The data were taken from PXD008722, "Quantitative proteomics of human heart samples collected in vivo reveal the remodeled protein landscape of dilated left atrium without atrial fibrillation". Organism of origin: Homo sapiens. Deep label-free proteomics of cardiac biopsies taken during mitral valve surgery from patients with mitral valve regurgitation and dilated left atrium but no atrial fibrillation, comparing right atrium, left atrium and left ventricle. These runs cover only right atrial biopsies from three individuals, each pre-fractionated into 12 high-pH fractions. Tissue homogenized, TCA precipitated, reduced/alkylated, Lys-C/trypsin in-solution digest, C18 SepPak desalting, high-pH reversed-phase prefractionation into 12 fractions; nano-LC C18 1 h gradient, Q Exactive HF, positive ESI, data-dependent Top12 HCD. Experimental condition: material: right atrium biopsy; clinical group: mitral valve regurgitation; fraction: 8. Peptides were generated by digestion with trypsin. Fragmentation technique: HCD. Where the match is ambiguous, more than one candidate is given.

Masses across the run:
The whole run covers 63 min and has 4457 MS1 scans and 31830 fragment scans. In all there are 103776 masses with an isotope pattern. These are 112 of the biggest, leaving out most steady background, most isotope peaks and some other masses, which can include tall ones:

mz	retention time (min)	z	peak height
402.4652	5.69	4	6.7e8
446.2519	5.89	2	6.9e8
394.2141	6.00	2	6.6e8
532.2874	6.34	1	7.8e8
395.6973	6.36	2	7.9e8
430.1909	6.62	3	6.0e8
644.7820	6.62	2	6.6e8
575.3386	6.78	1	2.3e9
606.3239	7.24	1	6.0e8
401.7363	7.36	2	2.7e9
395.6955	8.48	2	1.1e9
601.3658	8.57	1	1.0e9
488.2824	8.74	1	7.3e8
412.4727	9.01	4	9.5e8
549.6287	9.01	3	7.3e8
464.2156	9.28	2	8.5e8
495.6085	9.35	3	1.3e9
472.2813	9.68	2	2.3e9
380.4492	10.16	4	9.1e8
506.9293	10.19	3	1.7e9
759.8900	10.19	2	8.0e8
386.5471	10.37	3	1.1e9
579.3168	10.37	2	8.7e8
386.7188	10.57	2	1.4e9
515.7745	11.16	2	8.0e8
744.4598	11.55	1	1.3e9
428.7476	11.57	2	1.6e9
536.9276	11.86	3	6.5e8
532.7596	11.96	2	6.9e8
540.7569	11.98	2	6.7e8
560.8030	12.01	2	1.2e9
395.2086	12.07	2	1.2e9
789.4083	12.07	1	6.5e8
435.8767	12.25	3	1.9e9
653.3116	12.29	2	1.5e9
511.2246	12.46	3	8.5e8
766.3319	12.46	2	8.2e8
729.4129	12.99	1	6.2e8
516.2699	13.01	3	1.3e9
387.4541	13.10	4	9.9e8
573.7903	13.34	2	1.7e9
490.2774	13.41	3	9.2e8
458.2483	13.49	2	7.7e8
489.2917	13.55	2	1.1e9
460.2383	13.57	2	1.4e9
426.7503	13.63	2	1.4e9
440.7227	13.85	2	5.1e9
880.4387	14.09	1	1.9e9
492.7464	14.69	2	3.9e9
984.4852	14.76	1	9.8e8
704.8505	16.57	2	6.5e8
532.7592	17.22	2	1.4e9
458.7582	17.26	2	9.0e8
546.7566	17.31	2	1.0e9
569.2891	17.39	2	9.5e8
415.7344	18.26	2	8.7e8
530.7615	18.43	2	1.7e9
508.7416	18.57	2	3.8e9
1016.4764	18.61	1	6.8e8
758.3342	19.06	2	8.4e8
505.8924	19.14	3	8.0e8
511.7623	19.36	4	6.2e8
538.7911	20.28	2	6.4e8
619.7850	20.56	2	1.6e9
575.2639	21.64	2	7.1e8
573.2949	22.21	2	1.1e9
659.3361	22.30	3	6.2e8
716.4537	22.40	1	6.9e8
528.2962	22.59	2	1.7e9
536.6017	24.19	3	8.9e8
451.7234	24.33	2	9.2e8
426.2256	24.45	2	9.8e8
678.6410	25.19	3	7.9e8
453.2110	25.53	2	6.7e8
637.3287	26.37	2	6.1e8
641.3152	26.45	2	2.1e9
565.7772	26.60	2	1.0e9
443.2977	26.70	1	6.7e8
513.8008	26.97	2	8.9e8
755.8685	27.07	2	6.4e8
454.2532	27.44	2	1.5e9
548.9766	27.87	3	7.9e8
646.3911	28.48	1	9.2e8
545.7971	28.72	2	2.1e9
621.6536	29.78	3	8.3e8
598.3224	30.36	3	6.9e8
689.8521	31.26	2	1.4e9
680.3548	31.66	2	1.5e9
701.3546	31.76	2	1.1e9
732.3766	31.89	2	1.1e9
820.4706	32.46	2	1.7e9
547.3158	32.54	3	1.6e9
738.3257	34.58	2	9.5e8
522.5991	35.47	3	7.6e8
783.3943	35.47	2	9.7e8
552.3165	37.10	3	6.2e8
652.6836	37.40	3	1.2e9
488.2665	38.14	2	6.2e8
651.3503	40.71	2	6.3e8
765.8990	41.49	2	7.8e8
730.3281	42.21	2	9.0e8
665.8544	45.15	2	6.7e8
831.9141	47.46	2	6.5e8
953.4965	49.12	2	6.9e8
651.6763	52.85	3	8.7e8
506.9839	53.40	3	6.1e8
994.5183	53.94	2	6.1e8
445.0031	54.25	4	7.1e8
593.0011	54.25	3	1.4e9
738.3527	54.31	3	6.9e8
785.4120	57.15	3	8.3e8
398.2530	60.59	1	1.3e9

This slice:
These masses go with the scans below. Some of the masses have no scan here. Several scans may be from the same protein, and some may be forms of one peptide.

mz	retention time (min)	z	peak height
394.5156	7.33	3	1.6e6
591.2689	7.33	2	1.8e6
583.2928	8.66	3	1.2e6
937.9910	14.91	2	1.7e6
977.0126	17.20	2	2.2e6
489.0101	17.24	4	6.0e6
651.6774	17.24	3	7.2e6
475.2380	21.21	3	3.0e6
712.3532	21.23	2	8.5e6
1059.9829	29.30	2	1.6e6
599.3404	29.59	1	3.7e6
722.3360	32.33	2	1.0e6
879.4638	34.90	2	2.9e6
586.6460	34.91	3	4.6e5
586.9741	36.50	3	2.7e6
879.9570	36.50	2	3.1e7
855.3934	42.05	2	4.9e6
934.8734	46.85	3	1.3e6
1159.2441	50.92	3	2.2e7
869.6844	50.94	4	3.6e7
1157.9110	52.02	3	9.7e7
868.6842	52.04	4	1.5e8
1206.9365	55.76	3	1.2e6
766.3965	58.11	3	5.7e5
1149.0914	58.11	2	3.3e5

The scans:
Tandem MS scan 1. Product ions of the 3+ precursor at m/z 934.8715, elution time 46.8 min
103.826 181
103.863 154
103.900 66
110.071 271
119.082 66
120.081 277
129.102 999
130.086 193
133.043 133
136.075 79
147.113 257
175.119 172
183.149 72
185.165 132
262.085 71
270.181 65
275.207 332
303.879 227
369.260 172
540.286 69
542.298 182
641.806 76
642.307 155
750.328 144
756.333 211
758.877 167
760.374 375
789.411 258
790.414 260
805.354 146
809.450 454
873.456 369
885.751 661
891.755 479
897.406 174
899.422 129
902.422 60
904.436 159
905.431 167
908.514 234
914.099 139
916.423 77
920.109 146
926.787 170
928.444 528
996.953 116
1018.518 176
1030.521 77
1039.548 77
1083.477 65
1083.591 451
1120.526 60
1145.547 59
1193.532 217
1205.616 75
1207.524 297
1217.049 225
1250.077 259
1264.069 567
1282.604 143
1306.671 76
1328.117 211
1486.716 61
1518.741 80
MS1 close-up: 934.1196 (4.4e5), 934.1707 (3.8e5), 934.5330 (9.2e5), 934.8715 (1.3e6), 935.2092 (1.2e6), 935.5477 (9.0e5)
Interpreted peaks: nothing assigned
Candidate: no reliable match

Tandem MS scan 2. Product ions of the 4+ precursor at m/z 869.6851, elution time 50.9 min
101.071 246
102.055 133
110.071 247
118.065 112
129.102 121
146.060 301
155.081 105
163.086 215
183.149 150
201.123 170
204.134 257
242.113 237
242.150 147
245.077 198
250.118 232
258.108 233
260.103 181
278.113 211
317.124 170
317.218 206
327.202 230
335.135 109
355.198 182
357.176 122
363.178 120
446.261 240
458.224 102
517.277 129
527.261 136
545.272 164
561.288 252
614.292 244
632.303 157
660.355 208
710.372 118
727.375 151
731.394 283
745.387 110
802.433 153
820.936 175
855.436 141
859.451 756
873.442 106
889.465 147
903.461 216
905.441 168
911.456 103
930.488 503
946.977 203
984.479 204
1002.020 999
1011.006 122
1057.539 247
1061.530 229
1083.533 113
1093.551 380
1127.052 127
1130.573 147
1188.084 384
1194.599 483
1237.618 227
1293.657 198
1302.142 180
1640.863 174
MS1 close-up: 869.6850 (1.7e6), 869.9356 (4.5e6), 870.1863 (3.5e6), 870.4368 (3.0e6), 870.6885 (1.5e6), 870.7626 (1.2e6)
Interpreted peaks: Imm-Q 101.071, Imm-E 102.055, Imm-H 110.071, y1-18 129.102, internal-GP 155.081, a1 163.086, internal-LS 201.123, y2 204.134, internal-SGP 242.113, internal-LQ 242.150, internal-DE 245.077, a2 250.118, internal-QE 258.108, b2-18 260.103, b2 278.113, b3-18 317.124, y3 317.218, b3 335.135, internal-SGPL 355.198, internal-QEV 357.176, internal-PQH 363.178, y4 446.261, internal-SLQE 458.224, a5 517.277, b5-18 527.261, b5 545.272, y5 561.288, b6-18 614.292, b6 632.303, y6 660.355, internal-PQHPLH 710.372, b7-18 727.375, y7 731.394, b7 745.387, y8 802.433, y16^2 820.936, b8-18 855.436, y9 859.451, b8 873.442, y17^2 889.465, y10 930.488, b9-18 984.479, y19^2 1002.020, y20-17^2 1057.539, y11 1093.551, y21^2 1130.573, y22^2 1188.084, y12 1194.599, y23^2 1237.618, y13 1293.657, y24^2 1302.142, y16 1640.863
Candidate: W(kyn)SGPLSLQEVDEQPQHPLHVTYAGAAVDELGK
Confidence: 85%

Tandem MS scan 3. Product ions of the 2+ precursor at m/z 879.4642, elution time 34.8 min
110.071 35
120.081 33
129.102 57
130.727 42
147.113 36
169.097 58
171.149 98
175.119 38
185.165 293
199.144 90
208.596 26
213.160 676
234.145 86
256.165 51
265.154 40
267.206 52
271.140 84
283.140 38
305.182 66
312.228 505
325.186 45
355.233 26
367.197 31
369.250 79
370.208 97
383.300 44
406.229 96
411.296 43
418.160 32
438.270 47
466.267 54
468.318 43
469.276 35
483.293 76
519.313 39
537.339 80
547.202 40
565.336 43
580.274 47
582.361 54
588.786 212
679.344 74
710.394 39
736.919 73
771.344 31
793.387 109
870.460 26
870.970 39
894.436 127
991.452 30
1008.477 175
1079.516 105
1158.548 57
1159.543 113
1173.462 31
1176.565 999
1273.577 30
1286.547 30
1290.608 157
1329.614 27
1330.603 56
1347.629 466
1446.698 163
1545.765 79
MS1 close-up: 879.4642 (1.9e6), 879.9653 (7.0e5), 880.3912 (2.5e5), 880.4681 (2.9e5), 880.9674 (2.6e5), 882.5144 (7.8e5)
Interpreted peaks: y1-18 129.102, y1 147.113, internal-PA 169.097, internal-VV-28 171.149, a2 185.165, internal-VV 199.144, b2 213.160, y2 234.145, internal-VVG 256.165, internal-VGN 271.140, internal-NPA 283.140, y3 305.182, b3 312.228, internal-IVVG 369.250, internal-VVGN 370.208, a4 383.300, y4 406.229, b4 411.296, b5 468.318, y5 519.313, b6-17 565.336, y11-17^2 580.274, b6 582.361, y11^2 588.786, y6 679.344, y7 793.387, p-18^2 870.460, y8 894.436, y9-17 991.452, y9 1008.477, y10 1079.516, y11-18 1158.548, y11-17 1159.543, y11 1176.565, y12-17 1273.577, y12 1290.608, y13-18 1329.614, y13-17 1330.603, y13 1347.629, y14 1446.698, y15 1545.765
Candidate: VIVVGNPANTNC(cam)LTASK
Confidence: 99%

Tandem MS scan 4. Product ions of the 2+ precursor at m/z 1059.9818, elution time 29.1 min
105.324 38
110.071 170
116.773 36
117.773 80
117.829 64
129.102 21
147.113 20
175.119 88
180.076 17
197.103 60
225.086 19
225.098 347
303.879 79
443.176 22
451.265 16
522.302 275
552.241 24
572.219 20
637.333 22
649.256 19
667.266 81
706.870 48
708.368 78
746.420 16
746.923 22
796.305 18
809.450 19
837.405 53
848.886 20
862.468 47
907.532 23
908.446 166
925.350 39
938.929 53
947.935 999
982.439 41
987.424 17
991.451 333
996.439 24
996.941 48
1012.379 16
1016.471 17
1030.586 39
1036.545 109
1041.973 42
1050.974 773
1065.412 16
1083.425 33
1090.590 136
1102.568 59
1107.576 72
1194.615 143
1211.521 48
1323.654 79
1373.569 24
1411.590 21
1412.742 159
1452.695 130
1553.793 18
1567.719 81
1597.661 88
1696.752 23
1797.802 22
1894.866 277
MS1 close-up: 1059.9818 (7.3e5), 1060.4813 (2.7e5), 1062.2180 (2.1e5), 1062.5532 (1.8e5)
Interpreted peaks: Imm-H 110.071, y1 175.119, a2 197.103, b2 225.098, internal-PTED 443.176, y3 451.265, y4 522.302, b5 552.241, internal-PTEDE 572.219, y5 637.333, b6-18 649.256, b6 667.266, y6 708.368, b7 796.305, y7 837.405, y15^2 848.886, y8 908.446, b8 925.350, y17-18^2 938.929, y17^2 947.935, y18-18^2 982.439, y18^2 991.451, b9 1012.379, y9 1036.545, p-18^2 1050.974, b10-18 1065.412, b10 1083.425, y10 1107.576, y11 1194.615, b11 1211.521, y12 1323.654, b13 1411.590, y13 1452.695, y14 1567.719, b15 1597.661, y15 1696.752, y16 1797.802, y17 1894.866
Candidate: HSPTEDEESAKAEADAYIR
Confidence: 99%

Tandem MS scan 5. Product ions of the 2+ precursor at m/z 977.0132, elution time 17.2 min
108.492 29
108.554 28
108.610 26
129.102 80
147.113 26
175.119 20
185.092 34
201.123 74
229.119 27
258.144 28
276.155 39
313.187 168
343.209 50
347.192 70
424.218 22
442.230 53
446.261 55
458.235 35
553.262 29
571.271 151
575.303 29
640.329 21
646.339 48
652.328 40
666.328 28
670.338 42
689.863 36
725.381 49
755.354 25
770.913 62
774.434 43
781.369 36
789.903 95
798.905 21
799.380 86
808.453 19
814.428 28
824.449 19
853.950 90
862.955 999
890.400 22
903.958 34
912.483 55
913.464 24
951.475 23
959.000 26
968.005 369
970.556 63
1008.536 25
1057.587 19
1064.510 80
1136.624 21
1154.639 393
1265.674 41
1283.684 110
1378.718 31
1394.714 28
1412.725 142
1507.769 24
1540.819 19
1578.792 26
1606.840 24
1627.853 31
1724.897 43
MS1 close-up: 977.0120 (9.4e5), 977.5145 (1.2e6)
Interpreted peaks: y1-18 129.102, y1 147.113, internal-PS 185.092, a2 201.123, b2 229.119, y2-18 258.144, y2 276.155, internal-PSK 313.187, y3 347.192, internal-PSKE 442.230, y4 446.261, internal-PSKEE 571.271, y5 575.303, y6 646.339, b6-18 652.328, b6 670.338, b13^2 689.863, y14^2 770.913, y7 774.434, b7-18 781.369, b7 799.380, y15^2 814.428, y16-18^2 853.950, y16^2 862.955, b17^2 903.958, y17^2 912.483, p-18^2 968.005, y9 970.556, y10 1057.587, y11-18 1136.624, y11 1154.639, y12-18 1265.674, y12 1283.684, b13 1378.718, y13-18 1394.714, y13 1412.725, b14 1507.769, y14 1540.819, b15 1606.840, y15 1627.853, y16 1724.897
Candidate: EVPSKEEPSPVKAEVAEK
Confidence: 99%

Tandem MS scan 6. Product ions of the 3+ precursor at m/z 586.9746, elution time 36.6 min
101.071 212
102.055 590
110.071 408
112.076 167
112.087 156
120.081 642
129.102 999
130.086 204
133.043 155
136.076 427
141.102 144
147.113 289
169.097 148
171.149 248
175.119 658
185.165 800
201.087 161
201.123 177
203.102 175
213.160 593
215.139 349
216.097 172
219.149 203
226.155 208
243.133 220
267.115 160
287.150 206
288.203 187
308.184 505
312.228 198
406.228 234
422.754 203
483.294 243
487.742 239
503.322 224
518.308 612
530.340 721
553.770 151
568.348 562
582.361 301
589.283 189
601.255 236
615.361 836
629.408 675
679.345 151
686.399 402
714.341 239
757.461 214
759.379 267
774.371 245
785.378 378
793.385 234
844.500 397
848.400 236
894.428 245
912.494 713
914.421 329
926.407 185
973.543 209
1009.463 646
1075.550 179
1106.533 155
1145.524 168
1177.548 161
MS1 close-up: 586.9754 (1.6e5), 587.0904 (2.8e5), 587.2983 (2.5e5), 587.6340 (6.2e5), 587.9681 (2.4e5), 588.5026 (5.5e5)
Relative to scan 3, this peptide measures about 0.99 Da heavier. Recurring here: that scan's b2, b3, b6, y1, y4, y6, y7 and y8. Moved by the same mass, divided by the ion's charge: that scan's y9 to 1009.463, y11 to 1177.548, y11^2 to 589.283.
Interpreted peaks: y1-18 129.102, y1-17 130.086, Imm-C(cam) 133.043, y1 147.113, a2 185.165, b2 213.160, b3 312.228, y4 406.228, b6 582.361, y11^2 589.283, y6 679.345, y7 793.385, y8 894.428, y9 1009.463, y11 1177.548
Candidate: VIVVGNPAN(deam)TNC(cam)LTASK
Confidence: 98%

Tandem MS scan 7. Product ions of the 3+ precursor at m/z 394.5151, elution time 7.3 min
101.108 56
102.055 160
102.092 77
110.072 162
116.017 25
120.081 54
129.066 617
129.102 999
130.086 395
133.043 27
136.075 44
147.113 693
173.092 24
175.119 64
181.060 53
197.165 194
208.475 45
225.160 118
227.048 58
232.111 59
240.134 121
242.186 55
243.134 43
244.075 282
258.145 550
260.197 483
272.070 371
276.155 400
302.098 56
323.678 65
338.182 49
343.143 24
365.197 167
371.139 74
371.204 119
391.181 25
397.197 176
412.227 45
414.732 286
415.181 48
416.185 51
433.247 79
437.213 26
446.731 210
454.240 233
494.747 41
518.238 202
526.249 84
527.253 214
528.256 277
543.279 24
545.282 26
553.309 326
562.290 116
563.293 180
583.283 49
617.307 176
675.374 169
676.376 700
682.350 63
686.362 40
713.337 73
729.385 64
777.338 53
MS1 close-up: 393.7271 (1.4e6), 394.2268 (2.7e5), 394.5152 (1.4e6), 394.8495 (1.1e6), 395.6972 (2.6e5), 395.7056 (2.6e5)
Interpreted peaks: Imm-K 101.108, a1 102.055, y1-18 129.102, y1-17 130.086, Imm-C(cam) 133.043, y1 147.113, y2-18 258.145, b2-18 272.070, y2 276.155, y5^2 323.678, y6-64^2 365.197, b3-18 371.139, internal-RVD 371.204, y3 391.181, y6^2 397.197, y7-64^2 414.732, y7^2 446.731, y8-17^2 518.238, y6-64 729.385
Candidate: EC(cam)VM(ox)RVDEK
Confidence: 99%

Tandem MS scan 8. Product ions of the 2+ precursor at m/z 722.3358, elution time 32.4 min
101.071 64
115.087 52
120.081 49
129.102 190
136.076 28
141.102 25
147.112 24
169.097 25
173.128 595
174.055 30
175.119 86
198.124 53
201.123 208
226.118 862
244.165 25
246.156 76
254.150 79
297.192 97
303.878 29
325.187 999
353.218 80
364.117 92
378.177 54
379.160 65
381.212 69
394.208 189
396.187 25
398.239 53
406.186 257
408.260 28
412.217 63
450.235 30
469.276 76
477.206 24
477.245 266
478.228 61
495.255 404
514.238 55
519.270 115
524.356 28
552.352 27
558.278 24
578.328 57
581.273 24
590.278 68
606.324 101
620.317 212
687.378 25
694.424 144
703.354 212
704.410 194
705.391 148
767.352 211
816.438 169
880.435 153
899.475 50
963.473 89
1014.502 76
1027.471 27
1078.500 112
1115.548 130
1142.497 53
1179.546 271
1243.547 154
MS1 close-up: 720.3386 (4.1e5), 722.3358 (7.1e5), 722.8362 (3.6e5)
Interpreted peaks: a2 173.128, y1 175.119, b2 201.123, y2 246.156, internal-TDM(ox) 364.117, y3 406.186, y8^2 514.238, y4 519.270, y5 620.317, y6-64 703.354, y6 767.352, y7-64 816.438, y7 880.435, y8-64 963.473, y8 1027.471, y9-64 1078.500, y9 1142.497, y10-64 1179.546, y10 1243.547
Candidate: TVTDM(ox)LM(ox)TIC(cam)AR
Confidence: 99%

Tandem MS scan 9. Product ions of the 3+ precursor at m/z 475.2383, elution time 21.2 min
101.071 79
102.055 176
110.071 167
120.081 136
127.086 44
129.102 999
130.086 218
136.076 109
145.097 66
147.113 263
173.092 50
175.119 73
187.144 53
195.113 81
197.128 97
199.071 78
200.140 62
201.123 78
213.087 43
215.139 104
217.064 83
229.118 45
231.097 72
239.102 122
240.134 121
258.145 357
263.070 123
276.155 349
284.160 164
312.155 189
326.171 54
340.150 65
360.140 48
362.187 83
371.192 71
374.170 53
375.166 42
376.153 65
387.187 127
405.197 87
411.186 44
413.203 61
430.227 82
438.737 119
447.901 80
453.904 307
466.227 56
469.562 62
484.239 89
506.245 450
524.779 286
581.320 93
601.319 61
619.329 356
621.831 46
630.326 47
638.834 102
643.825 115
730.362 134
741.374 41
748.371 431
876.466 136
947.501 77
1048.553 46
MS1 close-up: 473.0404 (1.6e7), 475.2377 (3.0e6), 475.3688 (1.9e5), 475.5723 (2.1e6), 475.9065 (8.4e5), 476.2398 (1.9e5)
Interpreted peaks: Imm-E 102.055, y1-18 129.102, y1-17 130.086, internal-TA-28 145.097, y1 147.113, internal-TA 173.092, internal-LT-28 187.144, internal-LT-18 197.128, b2-64 199.071, internal-AK 200.140, internal-DL-28 201.123, internal-TE-18 213.087, internal-LT 215.139, internal-DL 229.118, internal-TE 231.097, y2-18 258.145, b2 263.070, y2 276.155, b3-64 312.155, internal-TEE 360.140, b3 376.153, y3-18 387.187, y3 405.197, b4-64 413.203, y7-17^2 430.227, y7^2 438.737, p-64^3 453.904, p-17^3 469.562, b5-64 484.239, y4 506.245, y9^2 524.779, y10^2 581.320, y5-18 601.319, y5 619.329, y11-17^2 630.326, y11^2 638.834, y6-18 730.362, b7-64 741.374, y6 748.371, y7 876.466, y8 947.501, y9 1048.553
Candidate: M(ox)DLTAKELTEEK
Confidence: 99%

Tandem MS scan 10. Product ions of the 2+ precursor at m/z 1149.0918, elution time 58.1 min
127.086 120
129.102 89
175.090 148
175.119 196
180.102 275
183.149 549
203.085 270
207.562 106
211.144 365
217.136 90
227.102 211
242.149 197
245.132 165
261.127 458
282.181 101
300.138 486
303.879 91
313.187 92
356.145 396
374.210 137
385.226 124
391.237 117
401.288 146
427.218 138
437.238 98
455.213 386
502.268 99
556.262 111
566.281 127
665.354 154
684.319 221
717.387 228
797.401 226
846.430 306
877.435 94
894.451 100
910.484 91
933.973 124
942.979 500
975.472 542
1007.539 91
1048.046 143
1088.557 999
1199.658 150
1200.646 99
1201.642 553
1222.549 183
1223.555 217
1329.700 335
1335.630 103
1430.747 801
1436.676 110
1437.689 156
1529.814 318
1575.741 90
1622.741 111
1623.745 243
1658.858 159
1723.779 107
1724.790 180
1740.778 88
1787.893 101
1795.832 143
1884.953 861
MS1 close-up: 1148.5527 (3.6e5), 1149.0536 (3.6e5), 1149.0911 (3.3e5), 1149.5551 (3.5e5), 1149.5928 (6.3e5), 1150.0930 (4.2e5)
Interpreted peaks: a2 175.090, y1 175.119, internal-PL-28 183.149, b2 203.085, internal-PL 211.144, internal-PE 227.102, internal-QI 242.149, b3 300.138, internal-PEE 356.145, y3 401.288, internal-PLPE 437.238, internal-PEEV 455.213, internal-PEEVT 556.262, internal-PLPEE 566.281, y11^2 665.354, internal-PEEVTQ 684.319, y6 717.387, y7 846.430, y15^2 894.451, y16-18^2 933.973, y16^2 942.979, y8 975.472, y18^2 1048.046, y9 1088.557, y10 1201.642, y11 1329.700, y12 1430.747, y13 1529.814, y14 1658.858, y15 1787.893, y16 1884.953
Candidate: AMPLPEEVTQILEENSDLIR
Confidence: 99%

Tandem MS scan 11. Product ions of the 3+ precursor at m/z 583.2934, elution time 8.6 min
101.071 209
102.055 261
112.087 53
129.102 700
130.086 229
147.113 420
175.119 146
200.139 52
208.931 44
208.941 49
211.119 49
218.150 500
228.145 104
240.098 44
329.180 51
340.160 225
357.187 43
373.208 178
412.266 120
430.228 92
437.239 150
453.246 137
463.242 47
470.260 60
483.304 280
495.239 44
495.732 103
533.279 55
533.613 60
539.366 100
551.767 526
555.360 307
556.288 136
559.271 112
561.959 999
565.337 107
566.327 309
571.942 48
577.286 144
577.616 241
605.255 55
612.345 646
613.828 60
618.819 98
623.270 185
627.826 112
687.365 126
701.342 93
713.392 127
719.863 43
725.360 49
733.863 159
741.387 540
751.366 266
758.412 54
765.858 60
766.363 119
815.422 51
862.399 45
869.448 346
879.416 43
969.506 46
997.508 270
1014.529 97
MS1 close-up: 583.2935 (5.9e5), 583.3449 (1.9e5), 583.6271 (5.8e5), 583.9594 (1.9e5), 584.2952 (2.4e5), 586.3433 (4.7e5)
Interpreted peaks: Imm-Q 101.071, Imm-E 102.055, Imm-R-17 112.087, y1-18 129.102, y1-17 130.086, y1 147.113, y2-18 200.139, b2-17 211.119, y2 218.150, b2 228.145, y3-18 329.180, b4 412.266, y4-64 430.228, b5 483.304, y8-18^2 495.239, y8-17^2 495.732, y5-64 559.271, p-64^3 561.959, p-18^3 577.286, p-17^3 577.616, y5-18 605.255, b6 612.345, b11-18^2 618.819, y5 623.270, b11^2 627.826, y6-64 687.365, b12^2 701.342, a7 713.392, b7 741.387, y6 751.366, b13^2 765.858, y7-64 815.422, y7-17 862.399, b8 869.448, y7 879.416, a9 969.506, b9 997.508
Candidate: ARLAAEEQQKEM(ox)EAK
Confidence: 99%

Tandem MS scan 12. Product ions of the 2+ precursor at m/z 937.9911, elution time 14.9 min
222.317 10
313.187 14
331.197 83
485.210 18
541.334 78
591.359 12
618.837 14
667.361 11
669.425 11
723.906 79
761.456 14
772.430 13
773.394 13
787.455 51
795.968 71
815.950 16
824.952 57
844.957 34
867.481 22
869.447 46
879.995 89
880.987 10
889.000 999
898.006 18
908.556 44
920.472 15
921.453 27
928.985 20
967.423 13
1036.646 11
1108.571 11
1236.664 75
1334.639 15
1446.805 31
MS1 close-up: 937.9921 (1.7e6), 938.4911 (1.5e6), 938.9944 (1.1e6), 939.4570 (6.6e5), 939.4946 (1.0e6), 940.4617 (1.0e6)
Interpreted peaks: y3-18 313.187, y3 331.197, y5 541.334, b12-98^2 618.837, b13-98^2 667.361, y6 669.425, b14-98^2 723.906, y14^2 761.456, b15-98^2 772.430, y15-98^2 795.968, b16-98^2 815.950, y15^2 844.957, b8-98 869.447, p-98^2 889.000, y9 908.556, p-18^2 928.985, b8 967.423, y10 1036.646, b11-98 1108.571, b12-98 1236.664, b12 1334.639, b14-98 1446.805
Candidate: ADS(ph)RESLKPAAKPLPSK
Confidence: 80%
Close rivals: ADSRES(ph)LKPAAKPLPSK, probability 15%

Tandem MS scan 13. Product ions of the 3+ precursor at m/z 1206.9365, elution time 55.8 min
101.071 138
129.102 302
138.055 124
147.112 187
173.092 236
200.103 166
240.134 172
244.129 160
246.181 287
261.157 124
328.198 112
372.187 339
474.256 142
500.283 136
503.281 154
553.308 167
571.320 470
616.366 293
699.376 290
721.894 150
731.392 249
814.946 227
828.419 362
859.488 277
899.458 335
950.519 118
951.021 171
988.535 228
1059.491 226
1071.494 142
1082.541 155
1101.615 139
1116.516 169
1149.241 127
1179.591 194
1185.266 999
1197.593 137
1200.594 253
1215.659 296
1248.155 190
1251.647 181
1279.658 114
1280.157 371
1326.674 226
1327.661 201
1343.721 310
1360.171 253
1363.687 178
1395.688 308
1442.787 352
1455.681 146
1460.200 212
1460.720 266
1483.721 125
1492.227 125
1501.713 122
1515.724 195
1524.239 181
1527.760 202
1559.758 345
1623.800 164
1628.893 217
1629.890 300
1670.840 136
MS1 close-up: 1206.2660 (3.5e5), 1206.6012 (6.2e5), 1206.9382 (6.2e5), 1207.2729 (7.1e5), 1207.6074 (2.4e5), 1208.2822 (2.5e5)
Interpreted peaks: Imm-Q 101.071, y1-18 129.102, y1 147.112, b2 173.092, internal-AQ 200.103, b3 244.129, y2 246.181, internal-AQK 328.198, b4 372.187, b5 500.283, y4 503.281, b6-18 553.308, b6 571.320, y5 616.366, b7 699.376, y12^2 721.894, y6 731.392, y14^2 814.946, b8 828.419, y7 859.488, b9 899.458, y17^2 950.519, y17^2+i 951.021, y8 988.535, b10 1059.491, y9 1101.615, b11 1116.516, p-17^3 1200.594, y10 1215.659, y23^2 1279.658, y23^2+i 1280.157, y11-17 1326.674, y11 1343.721, y12 1442.787, b14 1455.681, b28-18^2 1492.227, y14 1628.893, y14+i 1629.890
Candidate: TAAQKAQEAC(cam)GPLEM(ox)DSALSVVQNLEKDLQEVK with an M+2 precursor
Confidence: 98%

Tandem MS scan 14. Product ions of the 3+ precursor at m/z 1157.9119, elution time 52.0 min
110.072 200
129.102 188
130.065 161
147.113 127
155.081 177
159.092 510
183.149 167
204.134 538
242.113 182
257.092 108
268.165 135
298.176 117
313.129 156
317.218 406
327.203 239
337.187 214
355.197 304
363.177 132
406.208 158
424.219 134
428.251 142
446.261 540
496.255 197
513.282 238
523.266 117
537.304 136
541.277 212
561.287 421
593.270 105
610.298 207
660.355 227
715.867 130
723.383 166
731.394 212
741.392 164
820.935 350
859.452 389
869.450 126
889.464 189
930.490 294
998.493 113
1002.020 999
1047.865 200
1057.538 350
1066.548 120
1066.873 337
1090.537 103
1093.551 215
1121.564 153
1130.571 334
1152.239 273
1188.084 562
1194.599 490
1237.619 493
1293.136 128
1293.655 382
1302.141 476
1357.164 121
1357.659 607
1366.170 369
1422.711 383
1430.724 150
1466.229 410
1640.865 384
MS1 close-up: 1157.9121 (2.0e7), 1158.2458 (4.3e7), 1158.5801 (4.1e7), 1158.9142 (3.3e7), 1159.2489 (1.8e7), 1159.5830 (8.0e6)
Against scan 2, this peptide measures about 4.00 Da lighter. The peaks in common include scan 2's y16, y16^2, y17^2, y19^2, y21^2, y22^2, y23^2 and y24^2. Shifted by that mass: that scan's b5 to 541.277, b7 to 741.392, b8 to 869.450.
Interpreted peaks: Imm-H 110.072, y1-18 129.102, y1 147.113, internal-GP 155.081, Imm-W 159.092, y2 204.134, internal-SGP 242.113, internal-GPL 268.165, internal-PLS 298.176, b3-18 313.129, y3 317.218, internal-SGPL 355.197, internal-PQH 363.177, y4-18 428.251, y4 446.261, a5 513.282, b5-18 523.266, b5 541.277, y5 561.287, b6-18 610.298, y6 660.355, y14^2 715.867, b7-18 723.383, y7 731.394, b7 741.392, y16^2 820.935, y9 859.452, b8 869.450, y17^2 889.464, y10 930.490, b9 998.493, y19^2 1002.020, y29^3 1047.865, y20-17^2 1057.538, y30^3 1066.873, y11 1093.551, y21-18^2 1121.564, y21^2 1130.571, p-17^3 1152.239, y22^2 1188.084, y12 1194.599, y23^2 1237.619, y24-18^2 1293.136, y24^2 1302.141, y25-18^2 1357.164, y25-17^2 1357.659, y25^2 1366.170, y26^2 1422.711, y14 1430.724, y27^2 1466.229, y16 1640.865
Candidate: WSGPLSLQEVDEQPQHPLHVTYAGAAVDELGK
Confidence: 99%

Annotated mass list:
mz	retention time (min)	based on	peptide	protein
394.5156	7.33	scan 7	EC(cam)VM(ox)RVDEK	TLN1
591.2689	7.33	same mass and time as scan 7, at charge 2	EC(cam)VM(ox)RVDEK	TLN1
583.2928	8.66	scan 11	ARLAAEEQQKEM(ox)EAK	PDE1C
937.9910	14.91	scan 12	ADS(ph)RESLKPAAKPLPSK (site uncertain)	MAP1B
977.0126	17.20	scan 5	EVPSKEEPSPVKAEVAEK	MAP1B
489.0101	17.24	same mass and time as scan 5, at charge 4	EVPSKEEPSPVKAEVAEK	MAP1B
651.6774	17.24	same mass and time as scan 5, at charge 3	EVPSKEEPSPVKAEVAEK	MAP1B
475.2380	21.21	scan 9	M(ox)DLTAKELTEEK	MDH1
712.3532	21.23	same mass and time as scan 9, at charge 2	M(ox)DLTAKELTEEK	MDH1
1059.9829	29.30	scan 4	HSPTEDEESAKAEADAYIR	MAP1B
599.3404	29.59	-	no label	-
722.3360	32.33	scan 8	TVTDM(ox)LM(ox)TIC(cam)AR	TLN1
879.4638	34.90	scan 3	VIVVGNPANTNC(cam)LTASK	MDH1
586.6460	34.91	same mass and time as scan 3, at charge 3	VIVVGNPANTNC(cam)LTASK	MDH1
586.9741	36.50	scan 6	VIVVGNPAN(deam)TNC(cam)LTASK	MDH1
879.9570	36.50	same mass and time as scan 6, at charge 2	VIVVGNPAN(deam)TNC(cam)LTASK	MDH1
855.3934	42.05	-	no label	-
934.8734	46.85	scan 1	no label	-
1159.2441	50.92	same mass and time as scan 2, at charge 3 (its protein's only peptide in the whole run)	W(kyn)SGPLSLQEVDEQPQHPLHVTYAGAAVDELGK	PEBP1 (rests on one peptide)
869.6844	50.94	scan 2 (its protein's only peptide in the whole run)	W(kyn)SGPLSLQEVDEQPQHPLHVTYAGAAVDELGK	PEBP1 (rests on one peptide)
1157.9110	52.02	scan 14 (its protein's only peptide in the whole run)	WSGPLSLQEVDEQPQHPLHVTYAGAAVDELGK	PEBP1 (rests on one peptide)
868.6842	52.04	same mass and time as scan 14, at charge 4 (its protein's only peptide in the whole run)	WSGPLSLQEVDEQPQHPLHVTYAGAAVDELGK	PEBP1 (rests on one peptide)
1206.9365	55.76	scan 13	TAAQKAQEAC(cam)GPLEM(ox)DSALSVVQNLEKDLQEVK with an M+2 precursor	TLN1
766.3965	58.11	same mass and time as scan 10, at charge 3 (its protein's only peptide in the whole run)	AMPLPEEVTQILEENSDLIR	EFL1 (rests on one peptide)
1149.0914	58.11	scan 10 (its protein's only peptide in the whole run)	AMPLPEEVTQILEENSDLIR	EFL1 (rests on one peptide)

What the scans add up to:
- Scans 3, 6 and 9: 2 peptides of Malate dehydrogenase, cytoplasmic (MDH1, P40925). These scans cover residues 126-142 and 313-324 of its 334 residues.
- Scans 4, 5 and 12: 3 peptides of Microtubule-associated protein 1B (MAP1B, P46821). These scans cover residues 539-555, 606-623 and 969-987 of its 2468 residues.
- Scans 7, 8 and 13: 3 peptides of Talin-1 (TLN1, Q9Y490). These scans cover residues 107-118, 335-343 and 1036-1068 of its 2541 residues.